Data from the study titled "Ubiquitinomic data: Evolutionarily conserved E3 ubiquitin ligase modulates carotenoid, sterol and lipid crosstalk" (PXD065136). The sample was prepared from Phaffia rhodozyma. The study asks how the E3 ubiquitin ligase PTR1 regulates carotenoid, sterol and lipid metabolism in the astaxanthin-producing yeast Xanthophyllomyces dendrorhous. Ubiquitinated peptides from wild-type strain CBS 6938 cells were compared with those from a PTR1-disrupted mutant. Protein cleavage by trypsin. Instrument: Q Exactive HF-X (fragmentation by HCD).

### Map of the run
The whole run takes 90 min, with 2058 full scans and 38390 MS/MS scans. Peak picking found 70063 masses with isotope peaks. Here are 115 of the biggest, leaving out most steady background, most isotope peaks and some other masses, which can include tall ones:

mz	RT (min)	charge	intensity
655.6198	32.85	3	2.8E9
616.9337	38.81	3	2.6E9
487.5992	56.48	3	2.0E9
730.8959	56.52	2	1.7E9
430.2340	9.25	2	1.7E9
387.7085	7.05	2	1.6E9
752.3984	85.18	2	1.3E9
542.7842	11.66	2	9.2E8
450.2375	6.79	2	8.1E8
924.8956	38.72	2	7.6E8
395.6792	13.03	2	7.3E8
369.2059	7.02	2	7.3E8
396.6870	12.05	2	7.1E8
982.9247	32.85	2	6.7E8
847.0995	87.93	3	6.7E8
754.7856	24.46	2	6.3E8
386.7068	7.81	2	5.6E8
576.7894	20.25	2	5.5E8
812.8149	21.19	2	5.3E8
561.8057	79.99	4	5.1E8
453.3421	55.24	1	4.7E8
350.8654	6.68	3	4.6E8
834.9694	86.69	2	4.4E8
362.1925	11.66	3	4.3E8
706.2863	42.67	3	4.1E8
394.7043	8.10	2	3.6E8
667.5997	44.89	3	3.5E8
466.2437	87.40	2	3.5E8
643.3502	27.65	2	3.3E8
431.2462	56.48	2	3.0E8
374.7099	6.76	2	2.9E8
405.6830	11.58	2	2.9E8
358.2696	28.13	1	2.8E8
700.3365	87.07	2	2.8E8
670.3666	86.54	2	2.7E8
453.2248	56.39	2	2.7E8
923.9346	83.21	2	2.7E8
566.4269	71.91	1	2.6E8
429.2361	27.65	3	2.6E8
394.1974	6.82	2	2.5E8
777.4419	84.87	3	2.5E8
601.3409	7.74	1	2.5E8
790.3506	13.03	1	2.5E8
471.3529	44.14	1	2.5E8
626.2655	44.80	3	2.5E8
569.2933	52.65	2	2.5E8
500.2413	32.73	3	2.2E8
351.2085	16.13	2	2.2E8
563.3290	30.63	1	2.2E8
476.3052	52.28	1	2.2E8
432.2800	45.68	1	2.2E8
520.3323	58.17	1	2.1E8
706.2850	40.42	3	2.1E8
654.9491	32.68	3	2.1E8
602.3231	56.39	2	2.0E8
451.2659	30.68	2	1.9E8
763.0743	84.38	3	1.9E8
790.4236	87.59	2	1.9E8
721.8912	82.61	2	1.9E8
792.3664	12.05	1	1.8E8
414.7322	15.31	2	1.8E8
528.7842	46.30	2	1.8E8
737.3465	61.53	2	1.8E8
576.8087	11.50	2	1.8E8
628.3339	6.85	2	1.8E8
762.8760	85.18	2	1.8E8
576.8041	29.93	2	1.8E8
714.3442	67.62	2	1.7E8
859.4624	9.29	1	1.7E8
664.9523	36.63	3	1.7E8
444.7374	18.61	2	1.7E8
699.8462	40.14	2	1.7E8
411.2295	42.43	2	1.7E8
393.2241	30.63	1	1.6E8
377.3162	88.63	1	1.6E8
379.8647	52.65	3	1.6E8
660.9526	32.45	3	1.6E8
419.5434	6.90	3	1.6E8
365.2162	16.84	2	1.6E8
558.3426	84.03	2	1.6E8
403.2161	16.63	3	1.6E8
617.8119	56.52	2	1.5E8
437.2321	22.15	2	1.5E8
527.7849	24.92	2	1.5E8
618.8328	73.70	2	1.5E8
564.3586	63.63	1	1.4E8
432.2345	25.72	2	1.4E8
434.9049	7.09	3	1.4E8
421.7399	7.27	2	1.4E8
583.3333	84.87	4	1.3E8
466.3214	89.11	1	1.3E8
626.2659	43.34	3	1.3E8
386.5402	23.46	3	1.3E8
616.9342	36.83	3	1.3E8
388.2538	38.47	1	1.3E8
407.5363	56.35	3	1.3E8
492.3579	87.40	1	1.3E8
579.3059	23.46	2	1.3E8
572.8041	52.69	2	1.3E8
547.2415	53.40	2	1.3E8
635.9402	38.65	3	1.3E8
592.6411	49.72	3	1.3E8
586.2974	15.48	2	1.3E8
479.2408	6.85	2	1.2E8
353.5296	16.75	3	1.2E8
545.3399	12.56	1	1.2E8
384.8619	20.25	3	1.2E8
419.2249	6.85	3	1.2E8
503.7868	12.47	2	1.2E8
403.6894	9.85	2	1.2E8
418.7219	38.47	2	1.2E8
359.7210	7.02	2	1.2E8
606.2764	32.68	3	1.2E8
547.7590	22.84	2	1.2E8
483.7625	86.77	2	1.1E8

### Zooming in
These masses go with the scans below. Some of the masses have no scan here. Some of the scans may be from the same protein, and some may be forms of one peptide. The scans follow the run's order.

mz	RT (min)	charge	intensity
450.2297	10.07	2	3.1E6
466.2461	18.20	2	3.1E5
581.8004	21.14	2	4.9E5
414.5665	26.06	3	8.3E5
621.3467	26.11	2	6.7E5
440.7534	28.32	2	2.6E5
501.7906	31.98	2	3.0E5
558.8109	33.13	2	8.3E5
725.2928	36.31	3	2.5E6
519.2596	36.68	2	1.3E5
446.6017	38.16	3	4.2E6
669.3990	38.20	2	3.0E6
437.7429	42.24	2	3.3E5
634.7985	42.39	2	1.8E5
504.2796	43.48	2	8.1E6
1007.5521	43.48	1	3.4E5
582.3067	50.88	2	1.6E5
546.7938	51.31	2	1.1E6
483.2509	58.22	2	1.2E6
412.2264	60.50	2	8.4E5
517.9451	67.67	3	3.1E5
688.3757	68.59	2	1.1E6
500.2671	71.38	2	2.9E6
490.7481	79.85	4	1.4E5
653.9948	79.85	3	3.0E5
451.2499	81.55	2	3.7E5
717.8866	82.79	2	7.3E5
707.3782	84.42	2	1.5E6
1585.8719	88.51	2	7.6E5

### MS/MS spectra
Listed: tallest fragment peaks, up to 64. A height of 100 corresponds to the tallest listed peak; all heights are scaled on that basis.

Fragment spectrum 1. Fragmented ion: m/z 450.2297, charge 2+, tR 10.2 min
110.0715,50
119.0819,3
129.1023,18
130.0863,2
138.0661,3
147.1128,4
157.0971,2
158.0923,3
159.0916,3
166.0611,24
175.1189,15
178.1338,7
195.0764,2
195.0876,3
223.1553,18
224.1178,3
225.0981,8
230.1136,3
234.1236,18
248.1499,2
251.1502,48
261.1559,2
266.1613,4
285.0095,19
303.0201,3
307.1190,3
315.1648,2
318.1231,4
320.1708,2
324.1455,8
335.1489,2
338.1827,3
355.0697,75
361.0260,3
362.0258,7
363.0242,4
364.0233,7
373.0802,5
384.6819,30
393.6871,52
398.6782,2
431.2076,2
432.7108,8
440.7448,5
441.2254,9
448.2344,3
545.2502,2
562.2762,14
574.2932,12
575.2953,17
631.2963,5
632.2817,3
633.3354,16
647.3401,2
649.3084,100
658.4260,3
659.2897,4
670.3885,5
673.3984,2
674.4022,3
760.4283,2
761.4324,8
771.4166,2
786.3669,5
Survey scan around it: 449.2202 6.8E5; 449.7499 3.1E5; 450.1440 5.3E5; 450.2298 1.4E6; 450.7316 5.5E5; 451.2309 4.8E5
Peak assignments:
| m/z | ion |
|---|---|
| 649.3084 | y5 |
| 393.6871 | y6(2+) |
| 110.0715 | imm(H) |
| 251.1502 | b2 |
| 384.6819 | y6-18(2+) |
| 223.1553 | a2 |
| 175.1189 | y1 |
| 562.2762 | y4 |
| 441.2254 | precursor-18(2+) |
| 225.0981 | int. HS |
| 786.3669 | y6 |
| 631.2963 | y5-18 |
| 318.1231 | y2-17 |
| 448.2344 | y3 |
| 158.0923 | y1-17 |
| 338.1827 | b3 |
| 632.2817 | y5-17 |
| 335.1489 | y2 |
| 431.2076 | y3-17 |
| 320.1708 | b3-18 |
| 545.2502 | y4-17 |
| 315.1648 | int. SNL |
Call: LHSNLC[Carbamidomethyl]R
Estimated probability: 0.99
From: Phenylalanine--tRNA ligase beta subunit (A0A0F7SK82, Phaffia rhodozyma)

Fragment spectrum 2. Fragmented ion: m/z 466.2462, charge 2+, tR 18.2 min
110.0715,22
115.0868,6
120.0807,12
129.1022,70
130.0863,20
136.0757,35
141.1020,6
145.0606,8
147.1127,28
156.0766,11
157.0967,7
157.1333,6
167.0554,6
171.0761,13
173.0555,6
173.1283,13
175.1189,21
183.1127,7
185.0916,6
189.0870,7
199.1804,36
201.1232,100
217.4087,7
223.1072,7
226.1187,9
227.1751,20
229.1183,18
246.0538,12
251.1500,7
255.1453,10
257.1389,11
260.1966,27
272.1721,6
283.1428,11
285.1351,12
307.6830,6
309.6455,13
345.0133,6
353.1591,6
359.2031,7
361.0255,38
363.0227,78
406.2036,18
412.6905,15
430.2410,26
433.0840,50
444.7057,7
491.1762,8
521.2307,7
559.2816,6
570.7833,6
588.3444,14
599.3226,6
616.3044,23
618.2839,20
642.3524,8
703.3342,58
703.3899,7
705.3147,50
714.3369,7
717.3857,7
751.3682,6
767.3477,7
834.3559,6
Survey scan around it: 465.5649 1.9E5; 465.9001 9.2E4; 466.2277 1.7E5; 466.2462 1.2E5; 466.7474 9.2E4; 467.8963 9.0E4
Peak assignments:
| m/z | ion |
|---|---|
| 705.3147 | y7 |
| 199.1804 | a2 |
| 175.1189 | y1 |
| 227.1751 | b2 |
| 618.2839 | y6 |
| 406.2036 | y4 |
| 309.6455 | y6(2+) |
| 521.2307 | y5 |
| 353.1591 | y7(2+) |
Call: IISPDGSSR
Estimated probability: 0.90
From: Phenylalanine--tRNA ligase beta subunit (A0A0F7SK82, Phaffia rhodozyma)

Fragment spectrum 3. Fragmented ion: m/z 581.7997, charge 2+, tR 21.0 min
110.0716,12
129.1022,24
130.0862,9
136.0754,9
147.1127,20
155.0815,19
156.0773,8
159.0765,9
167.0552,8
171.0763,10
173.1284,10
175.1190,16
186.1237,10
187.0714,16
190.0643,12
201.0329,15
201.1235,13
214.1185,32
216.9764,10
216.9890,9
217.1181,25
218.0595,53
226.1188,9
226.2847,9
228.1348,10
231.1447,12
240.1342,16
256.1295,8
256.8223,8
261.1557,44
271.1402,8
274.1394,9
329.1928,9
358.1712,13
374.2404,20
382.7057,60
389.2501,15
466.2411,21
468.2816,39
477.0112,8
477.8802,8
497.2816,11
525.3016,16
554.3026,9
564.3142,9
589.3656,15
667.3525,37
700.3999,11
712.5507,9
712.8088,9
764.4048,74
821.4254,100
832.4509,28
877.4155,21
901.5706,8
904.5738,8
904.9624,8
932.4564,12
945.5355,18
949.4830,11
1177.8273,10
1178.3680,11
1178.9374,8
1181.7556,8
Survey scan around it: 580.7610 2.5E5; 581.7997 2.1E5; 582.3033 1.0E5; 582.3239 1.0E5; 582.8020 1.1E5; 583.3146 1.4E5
Peak assignments:
| m/z | ion |
|---|---|
| 218.0595 | b2 |
| 832.4509 | y6 |
| 129.1022 | y1-18 |
| 147.1127 | y1 |
| 945.5355 | y7 |
| 589.3656 | y4 |
| 389.2501 | y2 |
| 190.0643 | a2 |
| 700.3999 | y5-17 |
| 130.0862 | y1-17 |
Call: GC[Carbamidomethyl]LDQSLK[GG]K
Estimated probability: 0.99
From: Sphingosine kinase, involved in sphingolipid metabolism (A0A0F7SIP0, Phaffia rhodozyma)

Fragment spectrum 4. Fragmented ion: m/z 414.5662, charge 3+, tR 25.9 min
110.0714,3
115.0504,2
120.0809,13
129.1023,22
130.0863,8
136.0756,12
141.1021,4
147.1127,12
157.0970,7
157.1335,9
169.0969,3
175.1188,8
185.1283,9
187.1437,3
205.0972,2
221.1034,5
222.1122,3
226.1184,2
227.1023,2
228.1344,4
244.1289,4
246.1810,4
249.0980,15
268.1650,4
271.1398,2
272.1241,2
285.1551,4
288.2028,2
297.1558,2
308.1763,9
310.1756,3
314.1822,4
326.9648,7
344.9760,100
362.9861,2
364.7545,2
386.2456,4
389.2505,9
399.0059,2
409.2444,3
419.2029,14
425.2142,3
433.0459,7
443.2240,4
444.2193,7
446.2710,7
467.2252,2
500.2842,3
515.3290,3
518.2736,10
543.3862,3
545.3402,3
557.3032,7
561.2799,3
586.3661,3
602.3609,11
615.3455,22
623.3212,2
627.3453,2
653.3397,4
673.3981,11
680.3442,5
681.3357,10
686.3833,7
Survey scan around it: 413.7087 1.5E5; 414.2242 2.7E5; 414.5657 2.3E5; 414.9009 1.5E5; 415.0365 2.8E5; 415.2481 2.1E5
Peak assignments:
| m/z | ion |
|---|---|
| 615.3455 | y5 |
| 308.1763 | y5(2+) |
| 389.2505 | y3 |
| 157.1335 | a2 |
| 185.1283 | b2 |
| 175.1188 | y1 |
| 686.3833 | y6 |
| 310.1756 | y7(3+) |
| 500.2842 | y4-18 |
| 627.3453 | b5 |
| 288.2028 | y2 |
Call: LAEK[GG]APETIR
Estimated probability: 0.99
From: Sphingosine kinase, involved in sphingolipid metabolism (A0A0F7SIP0, Phaffia rhodozyma)

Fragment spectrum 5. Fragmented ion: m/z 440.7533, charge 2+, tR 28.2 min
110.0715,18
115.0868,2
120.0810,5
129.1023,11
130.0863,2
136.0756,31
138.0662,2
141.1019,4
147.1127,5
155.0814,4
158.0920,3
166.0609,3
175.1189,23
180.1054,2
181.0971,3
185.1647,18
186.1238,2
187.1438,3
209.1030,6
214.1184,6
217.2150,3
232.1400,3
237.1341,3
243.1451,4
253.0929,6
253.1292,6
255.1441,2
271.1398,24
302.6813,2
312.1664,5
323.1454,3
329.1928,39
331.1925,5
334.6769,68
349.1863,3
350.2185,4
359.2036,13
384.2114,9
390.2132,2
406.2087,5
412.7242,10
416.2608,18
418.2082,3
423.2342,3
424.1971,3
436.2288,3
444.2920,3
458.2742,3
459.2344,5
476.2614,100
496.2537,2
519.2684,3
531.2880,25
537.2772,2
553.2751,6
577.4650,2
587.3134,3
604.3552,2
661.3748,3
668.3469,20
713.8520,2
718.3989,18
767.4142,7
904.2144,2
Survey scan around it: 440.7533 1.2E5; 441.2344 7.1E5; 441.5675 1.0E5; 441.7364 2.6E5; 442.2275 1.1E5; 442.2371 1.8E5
Peak assignments:
| m/z | ion |
|---|---|
| 334.6769 | y5(2+) |
| 531.2880 | y4 |
| 175.1189 | y1 |
| 668.3469 | y5 |
| 110.0715 | imm(H) |
| 185.1647 | a2 |
| 384.2114 | y6(2+) |
| 767.4142 | y6 |
| 350.2185 | b3 |
| 158.0920 | y1-17 |
Call: LVHQLDR
Estimated probability: 0.50
Could also be: another sequence or form [0.50]
From: Phosphoinositide phosphatase SAC1 (A0A0F7SKH9, Phaffia rhodozyma), if the peptide is right
Looks chimeric with: AHNITPTEVPSR, charge 3, m/z 441.23; its peaks: b2 209.1030, b3 323.1454, y3 359.2036, b4 436.2288, y4 458.2742, b5 537.2772, y5 587.3134

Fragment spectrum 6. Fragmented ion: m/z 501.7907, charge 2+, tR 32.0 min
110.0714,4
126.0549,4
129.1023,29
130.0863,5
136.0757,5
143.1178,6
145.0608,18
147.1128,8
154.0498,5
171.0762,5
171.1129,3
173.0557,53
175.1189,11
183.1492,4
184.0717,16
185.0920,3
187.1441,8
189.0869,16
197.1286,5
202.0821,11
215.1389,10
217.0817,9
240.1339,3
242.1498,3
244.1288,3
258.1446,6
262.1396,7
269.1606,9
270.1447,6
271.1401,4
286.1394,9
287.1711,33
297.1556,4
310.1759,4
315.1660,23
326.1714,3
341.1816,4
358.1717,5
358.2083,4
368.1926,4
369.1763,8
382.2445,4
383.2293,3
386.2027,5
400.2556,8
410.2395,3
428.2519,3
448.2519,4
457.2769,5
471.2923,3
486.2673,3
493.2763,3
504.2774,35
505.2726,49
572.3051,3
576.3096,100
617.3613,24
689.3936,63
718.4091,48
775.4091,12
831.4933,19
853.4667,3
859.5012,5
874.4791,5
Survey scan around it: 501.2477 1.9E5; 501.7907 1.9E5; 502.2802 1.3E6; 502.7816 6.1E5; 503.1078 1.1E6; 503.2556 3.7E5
Peak assignments:
| m/z | ion |
|---|---|
| 129.1023 | y1-18 |
| 775.4091 | y7 |
| 147.1128 | y1 |
| 130.0863 | y1-17 |
| 874.4791 | y8 |
| 244.1288 | y2-17 |
| 493.2763 | precursor-17(2+) |
Call: KVAGLWSNK
Estimated probability: 0.90
From: Phenylalanine--tRNA ligase beta subunit (A0A0F7SK82, Phaffia rhodozyma)

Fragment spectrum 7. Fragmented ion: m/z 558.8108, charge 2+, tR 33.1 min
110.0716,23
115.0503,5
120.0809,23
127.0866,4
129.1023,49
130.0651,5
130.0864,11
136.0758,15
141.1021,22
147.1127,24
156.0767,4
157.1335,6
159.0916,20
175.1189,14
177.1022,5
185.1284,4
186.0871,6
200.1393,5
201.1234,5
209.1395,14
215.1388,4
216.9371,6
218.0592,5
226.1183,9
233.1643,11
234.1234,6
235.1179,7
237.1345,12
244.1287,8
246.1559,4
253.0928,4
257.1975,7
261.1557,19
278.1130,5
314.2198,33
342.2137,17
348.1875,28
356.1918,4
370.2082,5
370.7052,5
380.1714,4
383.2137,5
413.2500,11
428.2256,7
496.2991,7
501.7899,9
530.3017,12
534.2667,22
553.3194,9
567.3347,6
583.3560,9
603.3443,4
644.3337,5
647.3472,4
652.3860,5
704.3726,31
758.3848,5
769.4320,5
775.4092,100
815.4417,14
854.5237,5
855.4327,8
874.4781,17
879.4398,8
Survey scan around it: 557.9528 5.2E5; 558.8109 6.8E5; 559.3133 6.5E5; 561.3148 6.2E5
Compared with scan 6, this peptide measures about 114.04 Da heavier. Shared peaks include that scan's y1, y7 and y8.
Peak assignments:
| m/z | ion |
|---|---|
| 775.4092 | y7 |
| 129.1023 | y1-18 |
| 314.2198 | a2 |
| 704.3726 | y6 |
| 348.1875 | y3 |
| 147.1127 | y1 |
| 534.2667 | y4 |
| 159.0916 | imm(W) |
| 261.1557 | y2 |
| 342.2137 | b2 |
| 874.4781 | y8 |
| 413.2500 | b3 |
| 130.0864 | y1-17 |
| 583.3560 | b5 |
| 244.1287 | y2-17 |
| 428.2256 | int. AGLW |
| 758.3848 | y7-17 |
| 769.4320 | b6 |
| 647.3472 | y5 |
Call: K[GG]VAGLWSNK
Estimated probability: 0.99
From: Phenylalanine--tRNA ligase beta subunit (A0A0F7SK82, Phaffia rhodozyma)

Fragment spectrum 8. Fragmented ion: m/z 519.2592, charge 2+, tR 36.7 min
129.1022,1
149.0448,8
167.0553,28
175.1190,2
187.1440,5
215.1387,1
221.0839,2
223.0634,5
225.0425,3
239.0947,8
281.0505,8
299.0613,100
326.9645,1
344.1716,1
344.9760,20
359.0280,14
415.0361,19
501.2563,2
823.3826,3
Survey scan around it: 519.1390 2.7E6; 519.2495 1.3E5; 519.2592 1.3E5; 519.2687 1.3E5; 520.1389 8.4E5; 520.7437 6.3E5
Peak assignments:
| m/z | ion |
|---|---|
| 187.1440 | a2 |
| 823.3826 | y7 |
| 129.1022 | y1-18 |
| 215.1387 | b2 |
Call: TISPSFEEK
Estimated probability: 0.60
Could also be: another sequence or form [0.40]
From: Phosphoinositide phosphatase SAC1 (A0A0F7SKH9, Phaffia rhodozyma), if the peptide is right

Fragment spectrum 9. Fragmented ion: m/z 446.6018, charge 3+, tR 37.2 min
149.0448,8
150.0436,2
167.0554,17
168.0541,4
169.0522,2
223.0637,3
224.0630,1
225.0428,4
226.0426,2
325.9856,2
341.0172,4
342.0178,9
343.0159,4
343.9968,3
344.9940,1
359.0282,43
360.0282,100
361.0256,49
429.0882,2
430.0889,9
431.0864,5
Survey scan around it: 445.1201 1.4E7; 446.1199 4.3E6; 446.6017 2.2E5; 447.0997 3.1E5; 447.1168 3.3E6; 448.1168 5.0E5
Peak assignments: none made
Call: TNTIARPLPINK
Estimated probability: 0.60
Could also be: another sequence or form [0.40]
From: Phenylalanine--tRNA ligase beta subunit (A0A0F7SK82, Phaffia rhodozyma), if the peptide is right

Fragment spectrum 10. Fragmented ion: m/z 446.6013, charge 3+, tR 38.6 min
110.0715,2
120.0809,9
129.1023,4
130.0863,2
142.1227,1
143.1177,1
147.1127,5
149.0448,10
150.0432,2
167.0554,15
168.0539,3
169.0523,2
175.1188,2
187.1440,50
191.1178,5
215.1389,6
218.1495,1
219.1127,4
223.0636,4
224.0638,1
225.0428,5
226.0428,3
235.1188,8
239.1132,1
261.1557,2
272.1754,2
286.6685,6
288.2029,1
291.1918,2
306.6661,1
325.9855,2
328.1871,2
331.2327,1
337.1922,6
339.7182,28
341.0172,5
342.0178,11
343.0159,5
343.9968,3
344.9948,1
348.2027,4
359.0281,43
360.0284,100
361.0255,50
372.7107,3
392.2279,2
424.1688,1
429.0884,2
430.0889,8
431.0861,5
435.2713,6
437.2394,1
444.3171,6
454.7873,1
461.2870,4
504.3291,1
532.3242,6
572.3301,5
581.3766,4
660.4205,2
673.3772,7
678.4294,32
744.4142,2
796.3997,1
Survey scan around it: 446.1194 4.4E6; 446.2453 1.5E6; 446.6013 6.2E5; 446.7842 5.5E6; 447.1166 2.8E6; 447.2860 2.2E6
Peak assignments:
| m/z | ion |
|---|---|
| 147.1127 | y1 |
| 129.1023 | y1-18 |
| 130.0863 | y1-17 |
| 261.1557 | y2 |
| 454.7873 | y8(2+) |
Call: TNTIARPLPINK
Estimated probability: 0.90
From: Phenylalanine--tRNA ligase beta subunit (A0A0F7SK82, Phaffia rhodozyma)
Looks chimeric with: FATHFIR, charge 2, m/z 446.25; its peaks: y1 175.1188, b2 219.1127, y2 288.2029, y3 435.2713, y4 572.3301, y5 673.3772, y6 744.4142

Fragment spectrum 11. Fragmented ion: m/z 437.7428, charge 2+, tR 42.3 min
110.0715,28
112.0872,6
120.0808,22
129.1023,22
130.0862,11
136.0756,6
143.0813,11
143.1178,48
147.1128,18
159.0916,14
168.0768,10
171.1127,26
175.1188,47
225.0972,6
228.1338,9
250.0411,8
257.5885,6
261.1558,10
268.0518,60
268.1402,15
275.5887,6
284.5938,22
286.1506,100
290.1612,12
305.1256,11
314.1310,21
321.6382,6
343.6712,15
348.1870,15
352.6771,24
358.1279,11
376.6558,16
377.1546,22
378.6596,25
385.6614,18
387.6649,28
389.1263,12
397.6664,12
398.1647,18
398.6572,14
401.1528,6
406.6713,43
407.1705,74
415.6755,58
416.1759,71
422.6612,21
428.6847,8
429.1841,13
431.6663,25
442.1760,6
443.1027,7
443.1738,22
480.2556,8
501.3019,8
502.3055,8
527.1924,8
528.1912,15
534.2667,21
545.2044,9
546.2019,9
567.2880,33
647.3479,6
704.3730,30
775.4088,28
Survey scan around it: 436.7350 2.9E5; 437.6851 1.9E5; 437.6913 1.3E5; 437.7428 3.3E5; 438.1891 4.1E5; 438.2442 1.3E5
Against scan 7, the neutral mass is about 242.14 Da lighter. Recurring here: that scan's y1, y2, y3, y4, y5, y6 and y7. Moved by the same mass: that scan's b3 to 171.1127 (b2 here).
Peak assignments:
| m/z | ion |
|---|---|
| 143.1178 | a2 |
| 704.3730 | y6 |
| 775.4088 | y7 |
| 171.1127 | b2 |
| 129.1023 | y1-18 |
| 534.2667 | y4 |
| 147.1128 | y1 |
| 348.1870 | y3 |
| 159.0916 | imm(W) |
| 130.0862 | y1-17 |
| 261.1558 | y2 |
| 228.1338 | b3 |
| 647.3479 | y5 |
Call: VAGLWSNK
Estimated probability: 0.99
From: Phenylalanine--tRNA ligase beta subunit (A0A0F7SK82, Phaffia rhodozyma)

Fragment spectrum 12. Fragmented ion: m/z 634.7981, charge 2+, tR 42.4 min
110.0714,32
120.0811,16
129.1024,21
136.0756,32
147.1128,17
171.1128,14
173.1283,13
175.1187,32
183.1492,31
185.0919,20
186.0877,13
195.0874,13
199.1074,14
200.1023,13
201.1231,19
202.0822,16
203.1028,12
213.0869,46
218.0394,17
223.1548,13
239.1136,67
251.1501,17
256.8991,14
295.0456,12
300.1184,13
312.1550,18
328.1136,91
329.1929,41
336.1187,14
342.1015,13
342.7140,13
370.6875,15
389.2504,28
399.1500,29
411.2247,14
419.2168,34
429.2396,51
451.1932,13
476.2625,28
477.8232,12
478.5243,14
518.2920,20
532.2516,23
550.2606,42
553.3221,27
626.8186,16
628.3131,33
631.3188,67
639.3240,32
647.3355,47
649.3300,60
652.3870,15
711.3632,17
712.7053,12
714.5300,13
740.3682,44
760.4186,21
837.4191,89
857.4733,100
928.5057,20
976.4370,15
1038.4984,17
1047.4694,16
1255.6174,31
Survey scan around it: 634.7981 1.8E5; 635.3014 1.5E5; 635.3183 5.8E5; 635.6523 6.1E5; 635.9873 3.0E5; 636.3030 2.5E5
Peak assignments:
| m/z | ion |
|---|---|
| 837.4191 | y7 |
| 213.0869 | b2-18 |
| 740.3682 | y6 |
| 329.1929 | y3 |
| 419.2168 | y7(2+) |
| 639.3240 | y5 |
| 175.1187 | y1 |
| 136.0756 | imm(Y) |
| 476.2625 | y4 |
| 1038.4984 | y9 |
| 120.0811 | imm(F) |
| 370.6875 | y6(2+) |
| 300.1184 | b3-18 |
| 203.1028 | a2 |
Call: ETSNPTYFPGR
Estimated probability: 0.99
From: Phenylalanine--tRNA ligase beta subunit (A0A0F7SK82, Phaffia rhodozyma)

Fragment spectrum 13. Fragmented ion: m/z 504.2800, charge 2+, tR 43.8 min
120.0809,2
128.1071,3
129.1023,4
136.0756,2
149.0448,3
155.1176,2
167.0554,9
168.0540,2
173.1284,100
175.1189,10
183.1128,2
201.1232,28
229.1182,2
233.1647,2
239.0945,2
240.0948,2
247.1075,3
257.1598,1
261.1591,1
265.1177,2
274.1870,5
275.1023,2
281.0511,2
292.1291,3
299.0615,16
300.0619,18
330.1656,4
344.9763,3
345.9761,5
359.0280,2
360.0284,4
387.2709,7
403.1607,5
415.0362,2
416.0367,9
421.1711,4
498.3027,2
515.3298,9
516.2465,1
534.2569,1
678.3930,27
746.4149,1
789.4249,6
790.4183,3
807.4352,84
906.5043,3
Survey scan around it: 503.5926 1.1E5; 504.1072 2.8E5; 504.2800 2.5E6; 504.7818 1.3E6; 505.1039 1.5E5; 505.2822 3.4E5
Peak assignments:
| m/z | ion |
|---|---|
| 173.1284 | a2 |
| 807.4352 | y6 |
| 201.1232 | b2 |
| 678.3930 | y5 |
| 175.1189 | y1 |
| 515.3298 | y4 |
| 387.2709 | y3 |
| 789.4249 | y6-18 |
| 403.1607 | int. EYQ-18 |
| 274.1870 | y2 |
| 421.1711 | int. EYQ |
| 330.1656 | b3 |
| 906.5043 | y7 |
| 292.1291 | int. YQ |
| 136.0756 | imm(Y) |
| 498.3027 | y4-17 |
| 183.1128 | b2-18 |
| 229.1182 | int. VE |
| 257.1598 | y2-17 |
| 534.2569 | int. EYQI |
Call: TVEYQIVR
Estimated probability: 0.99
From: Phenylalanine--tRNA ligase beta subunit (A0A0F7SK82, Phaffia rhodozyma)

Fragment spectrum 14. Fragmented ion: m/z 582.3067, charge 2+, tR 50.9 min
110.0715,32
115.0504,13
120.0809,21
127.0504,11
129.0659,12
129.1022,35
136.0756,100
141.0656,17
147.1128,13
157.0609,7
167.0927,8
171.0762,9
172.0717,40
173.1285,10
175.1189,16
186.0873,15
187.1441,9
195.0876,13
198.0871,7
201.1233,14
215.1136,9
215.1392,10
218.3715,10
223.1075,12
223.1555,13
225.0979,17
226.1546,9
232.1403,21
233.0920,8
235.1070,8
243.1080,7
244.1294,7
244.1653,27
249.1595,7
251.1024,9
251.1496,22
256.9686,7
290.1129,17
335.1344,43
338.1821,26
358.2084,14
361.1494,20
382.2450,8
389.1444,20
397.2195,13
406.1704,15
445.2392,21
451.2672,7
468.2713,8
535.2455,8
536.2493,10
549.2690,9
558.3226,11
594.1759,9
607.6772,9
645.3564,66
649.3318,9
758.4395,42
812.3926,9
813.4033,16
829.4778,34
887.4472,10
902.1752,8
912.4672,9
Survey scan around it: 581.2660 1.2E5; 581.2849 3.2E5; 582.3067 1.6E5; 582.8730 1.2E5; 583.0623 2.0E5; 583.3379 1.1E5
Peak assignments:
| m/z | ion |
|---|---|
| 136.0756 | imm(Y) |
| 645.3564 | y6 |
| 335.1344 | b3 |
| 758.4395 | y7 |
| 172.0717 | b2 |
| 129.1022 | y1-18 |
| 829.4778 | y8 |
| 244.1653 | y2 |
| 445.2392 | y4 |
| 389.1444 | b4-17 |
| 406.1704 | b4 |
| 358.2084 | y3 |
| 201.1233 | int. IS |
| 147.1128 | y1 |
| 558.3226 | y5 |
| 173.1285 | int. IS-28 |
| 226.1546 | y2-18 |
| 235.1070 | int. YA |
Call: GNYAISLSNPK
Estimated probability: 0.99
From: Phenylalanine--tRNA ligase beta subunit (A0A0F7SK82, Phaffia rhodozyma)

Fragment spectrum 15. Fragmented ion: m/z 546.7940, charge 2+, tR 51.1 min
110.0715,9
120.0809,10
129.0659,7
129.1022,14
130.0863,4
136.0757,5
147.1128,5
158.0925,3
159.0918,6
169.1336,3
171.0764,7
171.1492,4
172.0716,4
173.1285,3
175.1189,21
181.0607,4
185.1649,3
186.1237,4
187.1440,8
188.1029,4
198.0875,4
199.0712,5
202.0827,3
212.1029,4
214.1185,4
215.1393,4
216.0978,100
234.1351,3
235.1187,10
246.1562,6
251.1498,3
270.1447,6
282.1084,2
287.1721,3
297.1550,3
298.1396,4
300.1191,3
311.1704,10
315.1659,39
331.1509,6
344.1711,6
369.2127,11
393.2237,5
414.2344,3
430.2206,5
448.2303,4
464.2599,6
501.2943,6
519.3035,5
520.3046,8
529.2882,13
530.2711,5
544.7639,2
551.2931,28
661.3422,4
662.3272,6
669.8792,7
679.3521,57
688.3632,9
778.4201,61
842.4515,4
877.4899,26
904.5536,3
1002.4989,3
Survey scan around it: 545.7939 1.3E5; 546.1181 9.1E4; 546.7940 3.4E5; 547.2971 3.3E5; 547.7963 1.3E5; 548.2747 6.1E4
Peak assignments:
| m/z | ion |
|---|---|
| 216.0978 | b2 |
| 778.4201 | y7 |
| 679.3521 | y6 |
| 315.1659 | b3 |
| 551.2931 | y5 |
| 877.4899 | y8 |
| 175.1189 | y1 |
| 120.0809 | imm(F) |
| 662.3272 | y6-17 |
| 464.2599 | y4 |
| 246.1562 | y2 |
| 199.0712 | b2-17 |
| 393.2237 | y3 |
| 188.1029 | a2 |
| 198.0875 | b2-18 |
| 186.1237 | int. NV-28 |
| 661.3422 | y6-18 |
| 298.1396 | b3-17 |
| 214.1185 | int. NV |
| 414.2344 | b4 |
| 297.1550 | b3-18 |
| 158.0925 | y1-17 |
| 287.1721 | a3 |
Call: TNVVQSAFAR
Estimated probability: 0.99
From: Phosphoinositide phosphatase SAC1 (A0A0F7SKH9, Phaffia rhodozyma)

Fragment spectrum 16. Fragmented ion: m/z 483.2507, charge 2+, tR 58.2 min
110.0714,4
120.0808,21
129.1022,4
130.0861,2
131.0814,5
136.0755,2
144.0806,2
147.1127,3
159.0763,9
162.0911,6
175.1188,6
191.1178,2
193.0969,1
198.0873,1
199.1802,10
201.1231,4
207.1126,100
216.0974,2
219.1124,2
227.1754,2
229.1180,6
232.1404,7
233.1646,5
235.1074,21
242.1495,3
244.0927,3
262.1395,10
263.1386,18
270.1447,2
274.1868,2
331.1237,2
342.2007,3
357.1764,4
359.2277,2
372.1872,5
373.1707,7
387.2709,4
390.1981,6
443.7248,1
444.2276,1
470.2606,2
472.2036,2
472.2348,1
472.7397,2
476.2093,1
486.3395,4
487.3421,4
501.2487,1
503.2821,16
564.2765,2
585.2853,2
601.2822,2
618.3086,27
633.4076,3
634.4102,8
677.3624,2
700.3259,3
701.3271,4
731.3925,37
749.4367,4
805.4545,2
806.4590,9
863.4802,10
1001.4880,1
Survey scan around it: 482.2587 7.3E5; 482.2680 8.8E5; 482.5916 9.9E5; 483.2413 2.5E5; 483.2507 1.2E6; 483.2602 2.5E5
Peak assignments:
| m/z | ion |
|---|---|
| 207.1126 | a2 |
| 731.3925 | y6 |
| 618.3086 | y5 |
| 120.0808 | imm(F) |
| 235.1074 | b2 |
| 503.2821 | y4 |
| 262.1395 | y2 |
| 373.1707 | y3-17 |
| 390.1981 | y3 |
| 229.1180 | int. ID |
| 372.1872 | y3-18 |
| 357.1764 | int. DLQ |
| 201.1231 | int. ID-28 |
| 129.1022 | y1-18 |
| 242.1495 | int. LQ |
| 147.1127 | y1 |
| 342.2007 | int. IDL |
| 244.0927 | int. QD |
| 472.2036 | int. DLQD |
| 601.2822 | y5-17 |
| 470.2606 | int. IDLQ |
| 130.0861 | y1-17 |
Call: SFIDLQDK
Estimated probability: 0.99
From: Phenylalanine--tRNA ligase beta subunit (A0A0F7SK82, Phaffia rhodozyma)
Looks chimeric with: TGGDFVLVR, charge 2, m/z 482.27; its peaks: b2 159.0763, y1 175.1188, b3 216.0974, y2 274.1868, b4 331.1237, y3 387.2709, y4 486.3395, y5 633.4076, y7 805.4545

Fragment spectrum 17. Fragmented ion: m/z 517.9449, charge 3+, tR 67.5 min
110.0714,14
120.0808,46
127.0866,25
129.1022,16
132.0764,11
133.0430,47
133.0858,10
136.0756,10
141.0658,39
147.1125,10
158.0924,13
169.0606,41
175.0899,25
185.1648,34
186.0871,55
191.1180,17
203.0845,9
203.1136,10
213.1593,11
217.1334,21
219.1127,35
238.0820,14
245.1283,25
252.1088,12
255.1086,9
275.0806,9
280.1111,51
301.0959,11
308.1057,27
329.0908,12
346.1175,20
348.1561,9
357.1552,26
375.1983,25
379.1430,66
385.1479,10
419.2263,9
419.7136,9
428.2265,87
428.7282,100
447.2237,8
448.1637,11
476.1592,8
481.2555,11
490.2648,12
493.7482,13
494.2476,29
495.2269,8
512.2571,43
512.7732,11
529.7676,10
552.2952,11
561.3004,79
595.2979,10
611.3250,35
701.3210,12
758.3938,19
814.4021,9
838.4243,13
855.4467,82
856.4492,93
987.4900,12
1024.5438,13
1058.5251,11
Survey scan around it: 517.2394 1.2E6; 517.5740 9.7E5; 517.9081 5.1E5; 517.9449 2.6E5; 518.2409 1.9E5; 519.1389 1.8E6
Peak assignments:
| m/z | ion |
|---|---|
| 561.3004 | y10(2+) |
| 185.1648 | a2 |
| 129.1022 | y1-18 |
| 110.0714 | imm(H) |
| 1024.5438 | y9 |
| 701.3210 | y6 |
| 512.7732 | y9(2+) |
| 552.2952 | y10-18(2+) |
| 213.1593 | b2 |
| 147.1125 | y1 |
| 814.4021 | y7 |
| 447.2237 | y12(3+) |
Call: VLSMPPIINSEHSK
Estimated probability: 0.90
From: Phenylalanine--tRNA ligase beta subunit (A0A0F7SK82, Phaffia rhodozyma)
Looks chimeric with: ANC[Carbamidomethyl]FAMPFVHNNK, charge 3, m/z 517.24; its peaks: b2 186.0871, b3 346.1175, y3 375.1983, y4 512.2571, y5 611.3250, y6 758.3938, y7 855.4467

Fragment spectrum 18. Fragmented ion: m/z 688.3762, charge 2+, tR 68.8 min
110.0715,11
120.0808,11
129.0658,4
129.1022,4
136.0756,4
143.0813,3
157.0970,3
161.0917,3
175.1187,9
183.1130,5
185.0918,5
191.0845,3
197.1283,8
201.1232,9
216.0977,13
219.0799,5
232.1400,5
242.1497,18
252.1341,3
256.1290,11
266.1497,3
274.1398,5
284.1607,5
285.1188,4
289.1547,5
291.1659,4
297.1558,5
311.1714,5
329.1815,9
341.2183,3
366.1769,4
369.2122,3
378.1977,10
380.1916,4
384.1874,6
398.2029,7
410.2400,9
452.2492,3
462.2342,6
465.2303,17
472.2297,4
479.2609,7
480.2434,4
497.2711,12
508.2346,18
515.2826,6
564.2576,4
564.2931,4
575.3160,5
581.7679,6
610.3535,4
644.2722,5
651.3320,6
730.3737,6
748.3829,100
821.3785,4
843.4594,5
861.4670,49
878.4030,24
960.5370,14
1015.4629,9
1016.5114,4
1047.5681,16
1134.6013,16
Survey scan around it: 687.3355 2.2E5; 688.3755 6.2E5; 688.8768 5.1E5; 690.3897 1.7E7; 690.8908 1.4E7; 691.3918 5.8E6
Peak assignments:
| m/z | ion |
|---|---|
| 748.3829 | y8 |
| 861.4670 | y9 |
| 242.1497 | b3 |
| 465.2303 | y5 |
| 1134.6013 | y12 |
| 1047.5681 | y11 |
| 960.5370 | y10 |
| 497.2711 | b6-18 |
| 378.1977 | y4 |
| 201.1232 | int. LS |
| 329.1815 | b4 |
| 398.2029 | b5-18 |
| 730.3737 | y8-18 |
| 515.2826 | b6 |
| 651.3320 | y7 |
| 311.1714 | b4-18 |
| 284.1607 | int. PSV |
| 274.1398 | y3-17 |
| 185.0918 | int. PS |
| 183.1130 | int. LS-18 |
| 843.4594 | y9-18 |
| 129.1022 | y1-18 |
| 564.2931 | y6 |
| 129.0658 | b2 |
| 610.3535 | b7-18 |
| 291.1659 | y3 |
| 157.0970 | int. PS-28 |
| 266.1497 | int. PSV-18 |
Call: GALSSVLPSVSSGSK
Estimated probability: 0.99
From: Phenylalanine--tRNA ligase beta subunit (A0A0F7SK82, Phaffia rhodozyma)

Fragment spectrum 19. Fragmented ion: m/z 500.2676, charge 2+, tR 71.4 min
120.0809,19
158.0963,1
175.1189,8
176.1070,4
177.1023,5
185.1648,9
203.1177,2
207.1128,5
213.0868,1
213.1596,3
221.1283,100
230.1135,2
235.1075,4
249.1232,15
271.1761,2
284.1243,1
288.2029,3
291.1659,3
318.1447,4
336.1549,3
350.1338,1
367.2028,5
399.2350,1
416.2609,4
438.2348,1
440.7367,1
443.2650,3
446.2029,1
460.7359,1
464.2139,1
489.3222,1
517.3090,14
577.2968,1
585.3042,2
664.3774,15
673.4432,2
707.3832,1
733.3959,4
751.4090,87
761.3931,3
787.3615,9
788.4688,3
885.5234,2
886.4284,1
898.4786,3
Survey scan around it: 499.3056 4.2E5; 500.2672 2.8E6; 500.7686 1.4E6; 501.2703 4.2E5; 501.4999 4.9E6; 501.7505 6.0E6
Peak assignments:
| m/z | ion |
|---|---|
| 221.1283 | a2 |
| 751.4090 | y6 |
| 120.0809 | imm(F) |
| 664.3774 | y5 |
| 249.1232 | b2 |
| 517.3090 | y4 |
| 175.1189 | y1 |
| 367.2028 | y6-18(2+) |
| 207.1128 | int. FS-28 |
| 318.1447 | b3-18 |
| 733.3959 | y6-18 |
| 235.1075 | int. FS |
| 416.2609 | y3 |
| 336.1549 | b3 |
| 898.4786 | y7 |
| 288.2029 | y2 |
| 271.1761 | y2-17 |
| 230.1135 | int. TQ |
| 464.2139 | int. SFTQ |
| 399.2350 | y3-17 |
| 440.7367 | y7-18(2+) |
Call: TFSFTQIR
Estimated probability: 0.99
From: Phosphoinositide phosphatase SAC1 (A0A0F7SKH9, Phaffia rhodozyma)

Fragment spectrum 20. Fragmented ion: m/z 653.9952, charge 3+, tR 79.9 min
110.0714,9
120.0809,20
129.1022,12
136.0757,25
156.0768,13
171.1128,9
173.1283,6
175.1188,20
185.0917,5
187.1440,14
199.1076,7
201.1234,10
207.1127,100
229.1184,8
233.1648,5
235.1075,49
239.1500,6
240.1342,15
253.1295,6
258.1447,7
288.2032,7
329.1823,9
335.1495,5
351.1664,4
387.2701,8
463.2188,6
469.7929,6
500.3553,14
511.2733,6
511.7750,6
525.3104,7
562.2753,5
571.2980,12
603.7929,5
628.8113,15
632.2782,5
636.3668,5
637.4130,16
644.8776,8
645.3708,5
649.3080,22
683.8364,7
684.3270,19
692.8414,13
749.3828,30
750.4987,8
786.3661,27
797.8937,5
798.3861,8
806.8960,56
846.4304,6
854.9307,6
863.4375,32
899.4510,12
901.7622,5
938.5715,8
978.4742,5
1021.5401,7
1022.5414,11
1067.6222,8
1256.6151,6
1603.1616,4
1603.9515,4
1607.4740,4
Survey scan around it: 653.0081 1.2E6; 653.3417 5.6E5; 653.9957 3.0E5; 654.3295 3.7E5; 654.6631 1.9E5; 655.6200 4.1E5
Relative to scan 1, this peptide measures about 1060.52 Da heavier. The peaks in common include scan 1's y1, y2, y4, y5 and y6.
Peak assignments:
| m/z | ion |
|---|---|
| 207.1127 | a2 |
| 806.8960 | y12(2+) |
| 235.1075 | b2 |
| 863.4375 | y13(2+) |
| 749.3828 | y11(2+) |
| 786.3661 | y6 |
| 649.3080 | y5 |
| 120.0809 | imm(F) |
| 175.1188 | y1 |
| 684.3270 | y10-17(2+) |
| 628.8113 | y9(2+) |
| 692.8414 | y10(2+) |
| 571.2980 | y8(2+) |
| 899.4510 | y7 |
| 201.1234 | int. ID-28 |
| 110.0714 | imm(H) |
| 229.1184 | int. ID |
| 798.3861 | y12-17(2+) |
| 683.8364 | y10-18(2+) |
| 463.2188 | b4 |
| 1256.6151 | y9 |
| 854.9307 | y13-17(2+) |
| 797.8937 | y12-18(2+) |
| 632.2782 | y5-17 |
| 335.1495 | y2 |
| 562.2753 | y4 |
Call: SFIDLQDK[GG]LHSNLC[Carbamidomethyl]R
Estimated probability: 0.99
From: Phenylalanine--tRNA ligase beta subunit (A0A0F7SK82, Phaffia rhodozyma)

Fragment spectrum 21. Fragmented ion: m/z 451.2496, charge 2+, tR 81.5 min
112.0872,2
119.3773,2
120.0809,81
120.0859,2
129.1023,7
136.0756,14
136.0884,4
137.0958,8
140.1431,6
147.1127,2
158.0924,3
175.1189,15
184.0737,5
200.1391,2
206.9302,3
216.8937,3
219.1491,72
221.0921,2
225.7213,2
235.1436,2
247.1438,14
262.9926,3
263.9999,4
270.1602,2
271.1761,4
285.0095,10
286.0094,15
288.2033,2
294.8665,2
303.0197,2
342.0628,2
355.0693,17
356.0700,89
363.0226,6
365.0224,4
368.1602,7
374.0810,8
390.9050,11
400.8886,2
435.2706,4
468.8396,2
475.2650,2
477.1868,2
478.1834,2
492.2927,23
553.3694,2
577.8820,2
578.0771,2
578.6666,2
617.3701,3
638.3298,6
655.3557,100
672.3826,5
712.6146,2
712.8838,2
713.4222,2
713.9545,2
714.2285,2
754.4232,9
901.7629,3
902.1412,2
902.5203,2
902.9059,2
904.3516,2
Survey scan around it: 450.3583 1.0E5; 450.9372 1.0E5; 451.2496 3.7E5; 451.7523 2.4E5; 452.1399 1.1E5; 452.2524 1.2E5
Peak assignments:
| m/z | ion |
|---|---|
| 655.3557 | y5 |
| 120.0809 | imm(F) |
| 219.1491 | a2 |
| 492.2927 | y4 |
| 175.1189 | y1 |
| 136.0756 | imm(Y) |
| 247.1438 | b2 |
| 754.4232 | y6 |
| 368.1602 | int. YGF |
| 638.3298 | y5-17 |
| 435.2706 | y3 |
| 271.1761 | y2-17 |
| 158.0924 | y1-17 |
| 221.0921 | int. YG |
| 112.0872 | imm(R-17) |
| 475.2650 | y4-17 |
| 288.2033 | y2 |
Call: FVYGFLR
Estimated probability: 0.99
From: Sphingosine kinase, involved in sphingolipid metabolism (A0A0F7SIP0, Phaffia rhodozyma)

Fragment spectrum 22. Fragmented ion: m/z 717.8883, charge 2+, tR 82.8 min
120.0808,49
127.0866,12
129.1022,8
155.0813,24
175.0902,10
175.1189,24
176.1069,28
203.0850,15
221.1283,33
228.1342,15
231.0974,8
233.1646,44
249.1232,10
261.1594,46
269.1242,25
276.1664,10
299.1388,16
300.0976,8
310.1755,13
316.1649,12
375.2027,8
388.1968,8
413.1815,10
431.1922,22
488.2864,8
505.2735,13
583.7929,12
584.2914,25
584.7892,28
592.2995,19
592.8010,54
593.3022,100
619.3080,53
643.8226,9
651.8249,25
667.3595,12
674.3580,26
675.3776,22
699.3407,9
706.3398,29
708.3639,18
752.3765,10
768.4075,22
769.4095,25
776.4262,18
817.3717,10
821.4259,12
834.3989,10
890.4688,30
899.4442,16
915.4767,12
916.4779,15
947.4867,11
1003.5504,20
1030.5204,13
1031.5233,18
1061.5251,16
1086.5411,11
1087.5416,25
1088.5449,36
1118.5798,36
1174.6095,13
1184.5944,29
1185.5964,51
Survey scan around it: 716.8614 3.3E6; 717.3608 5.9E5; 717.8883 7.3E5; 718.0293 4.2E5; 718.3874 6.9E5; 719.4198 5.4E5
Peak assignments:
| m/z | ion |
|---|---|
| 619.3080 | y5 |
| 120.0808 | imm(F) |
| 261.1594 | b2 |
| 233.1646 | a2 |
| 706.3398 | y6 |
| 1061.5251 | y9 |
| 1174.6095 | y10 |
| 310.1755 | y2 |
| 947.4867 | y8 |
| 817.3717 | y7-17 |
| 834.3989 | y7 |
| 129.1022 | y1-18 |
| 375.2027 | int. FLN |
| 488.2864 | b4 |
Call: IFLNLQSPPDYK
Estimated probability: 0.99
From: Phenylalanine--tRNA ligase beta subunit (A0A0F7SK82, Phaffia rhodozyma)

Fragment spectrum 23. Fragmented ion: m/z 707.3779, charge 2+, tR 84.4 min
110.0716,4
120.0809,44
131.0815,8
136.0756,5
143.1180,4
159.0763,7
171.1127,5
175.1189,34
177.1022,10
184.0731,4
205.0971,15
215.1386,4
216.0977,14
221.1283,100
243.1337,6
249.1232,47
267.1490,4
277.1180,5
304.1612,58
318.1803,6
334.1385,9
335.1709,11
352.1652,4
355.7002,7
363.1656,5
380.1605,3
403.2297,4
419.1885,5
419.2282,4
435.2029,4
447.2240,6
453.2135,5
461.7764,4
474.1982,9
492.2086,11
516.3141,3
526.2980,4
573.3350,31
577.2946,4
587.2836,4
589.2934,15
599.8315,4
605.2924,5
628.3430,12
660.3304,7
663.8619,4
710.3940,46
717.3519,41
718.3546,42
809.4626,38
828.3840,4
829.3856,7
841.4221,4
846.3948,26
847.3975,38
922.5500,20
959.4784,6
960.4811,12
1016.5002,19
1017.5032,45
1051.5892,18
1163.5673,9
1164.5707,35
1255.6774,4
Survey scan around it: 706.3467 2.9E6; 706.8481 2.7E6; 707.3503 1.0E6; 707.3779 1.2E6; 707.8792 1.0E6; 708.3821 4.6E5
Peak assignments:
| m/z | ion |
|---|---|
| 710.3940 | y6 |
| 120.0809 | imm(F) |
| 809.4626 | y7 |
| 175.1189 | y1 |
| 573.3350 | y5 |
| 922.5500 | y8 |
| 1051.5892 | y9 |
| 216.0977 | b3 |
| 628.3430 | y11(2+) |
| 492.2086 | b5 |
| 335.1709 | a4 |
| 474.1982 | b5-18 |
| 334.1385 | int. GFE |
| 131.0815 | a2 |
| 159.0763 | b2 |
| 355.7002 | y6(2+) |
| 447.2240 | int. GFEI |
| 605.2924 | b6 |
| 363.1656 | b4 |
| 599.8315 | y10(2+) |
| 577.2946 | a6 |
| 403.2297 | y3 |
| 1255.6774 | y11 |
| 587.2836 | b6-18 |
| 110.0716 | imm(H) |
| 526.2980 | y9(2+) |
| 663.8619 | y12(2+) |
| 841.4221 | b8 |
| 461.7764 | y8(2+) |
| 516.3141 | y4 |
Call: SAGFEIVHGLLDR
Estimated probability: 0.99
From: Phenylalanine--tRNA ligase beta subunit (A0A0F7SK82, Phaffia rhodozyma)
Looks chimeric with: TFFGLEGAGLDER, charge 2, m/z 706.35; its peaks: b2 249.1232, y2 304.1612, y3 419.1885, b4 453.2135, y5 589.2934, y6 660.3304, y7 717.3519, y8 846.3948, y9 959.4784, y10 1016.5002, y11 1163.5673

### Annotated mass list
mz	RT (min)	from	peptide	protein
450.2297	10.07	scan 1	LHSNLC[Carbamidomethyl]R	Phenylalanine--tRNA ligase beta subunit (A0A0F7SK82)
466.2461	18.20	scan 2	IISPDGSSR	Phenylalanine--tRNA ligase beta subunit (A0A0F7SK82)
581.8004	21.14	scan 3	GC[Carbamidomethyl]LDQSLK[GG]K	Sphingosine kinase, involved in sphingolipid metabolism (A0A0F7SIP0)
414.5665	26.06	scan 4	LAEK[GG]APETIR	Sphingosine kinase, involved in sphingolipid metabolism (A0A0F7SIP0)
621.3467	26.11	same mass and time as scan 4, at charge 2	LAEK[GG]APETIR	Sphingosine kinase, involved in sphingolipid metabolism (A0A0F7SIP0)
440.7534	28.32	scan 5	LVHQLDR (uncertain)	Phosphoinositide phosphatase SAC1 (A0A0F7SKH9), if the peptide is right
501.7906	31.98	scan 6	KVAGLWSNK	Phenylalanine--tRNA ligase beta subunit (A0A0F7SK82)
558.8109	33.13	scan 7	K[GG]VAGLWSNK	Phenylalanine--tRNA ligase beta subunit (A0A0F7SK82)
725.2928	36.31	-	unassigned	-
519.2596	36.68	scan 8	TISPSFEEK (uncertain)	Phosphoinositide phosphatase SAC1 (A0A0F7SKH9), if the peptide is right
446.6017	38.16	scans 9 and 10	TNTIARPLPINK	Phenylalanine--tRNA ligase beta subunit (A0A0F7SK82)
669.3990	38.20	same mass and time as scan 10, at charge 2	TNTIARPLPINK	Phenylalanine--tRNA ligase beta subunit (A0A0F7SK82)
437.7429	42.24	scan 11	VAGLWSNK	Phenylalanine--tRNA ligase beta subunit (A0A0F7SK82)
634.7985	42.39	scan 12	ETSNPTYFPGR	Phenylalanine--tRNA ligase beta subunit (A0A0F7SK82)
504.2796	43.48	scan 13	TVEYQIVR	Phenylalanine--tRNA ligase beta subunit (A0A0F7SK82)
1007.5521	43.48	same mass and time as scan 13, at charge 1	TVEYQIVR	Phenylalanine--tRNA ligase beta subunit (A0A0F7SK82)
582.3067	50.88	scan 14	GNYAISLSNPK	Phenylalanine--tRNA ligase beta subunit (A0A0F7SK82)
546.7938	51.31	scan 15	TNVVQSAFAR	Phosphoinositide phosphatase SAC1 (A0A0F7SKH9)
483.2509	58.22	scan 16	SFIDLQDK	Phenylalanine--tRNA ligase beta subunit (A0A0F7SK82)
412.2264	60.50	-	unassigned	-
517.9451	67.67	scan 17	VLSMPPIINSEHSK	Phenylalanine--tRNA ligase beta subunit (A0A0F7SK82)
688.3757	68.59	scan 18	GALSSVLPSVSSGSK	Phenylalanine--tRNA ligase beta subunit (A0A0F7SK82)
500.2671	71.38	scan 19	TFSFTQIR	Phosphoinositide phosphatase SAC1 (A0A0F7SKH9)
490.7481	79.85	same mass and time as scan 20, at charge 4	SFIDLQDK[GG]LHSNLC[Carbamidomethyl]R	Phenylalanine--tRNA ligase beta subunit (A0A0F7SK82)
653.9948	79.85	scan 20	SFIDLQDK[GG]LHSNLC[Carbamidomethyl]R	Phenylalanine--tRNA ligase beta subunit (A0A0F7SK82)
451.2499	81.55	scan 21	FVYGFLR	Sphingosine kinase, involved in sphingolipid metabolism (A0A0F7SIP0)
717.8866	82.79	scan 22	IFLNLQSPPDYK	Phenylalanine--tRNA ligase beta subunit (A0A0F7SK82)
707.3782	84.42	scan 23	SAGFEIVHGLLDR	Phenylalanine--tRNA ligase beta subunit (A0A0F7SK82)
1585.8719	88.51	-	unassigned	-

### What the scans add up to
- Scans 1, 2, 6, 7, 10, 11, 12, 13, 14, 16, 17, 18, 20, 22 and 23: 14 peptides of Phenylalanine--tRNA ligase beta subunit (A0A0F7SK82, Phaffia rhodozyma). These scans cover residues 81-92, 133-147, 225-238, 284-292, 382-393, 431-449, 494-515, 540-550 and 595-609 of its 644 residues. Scan 9 may belong here too.
- Scans 3, 4 and 21: 3 peptides of Sphingosine kinase, involved in sphingolipid metabolism (A0A0F7SIP0, Phaffia rhodozyma). These scans cover residues 110-119, 342-348 and 569-577 of its 577 residues.
- Scans 15 and 19: 2 peptides of Phosphoinositide phosphatase SAC1 (A0A0F7SKH9, Phaffia rhodozyma). These scans cover residues 472-479 and 620-629 of its 1038 residues. Scans 5 and 8 may belong here too.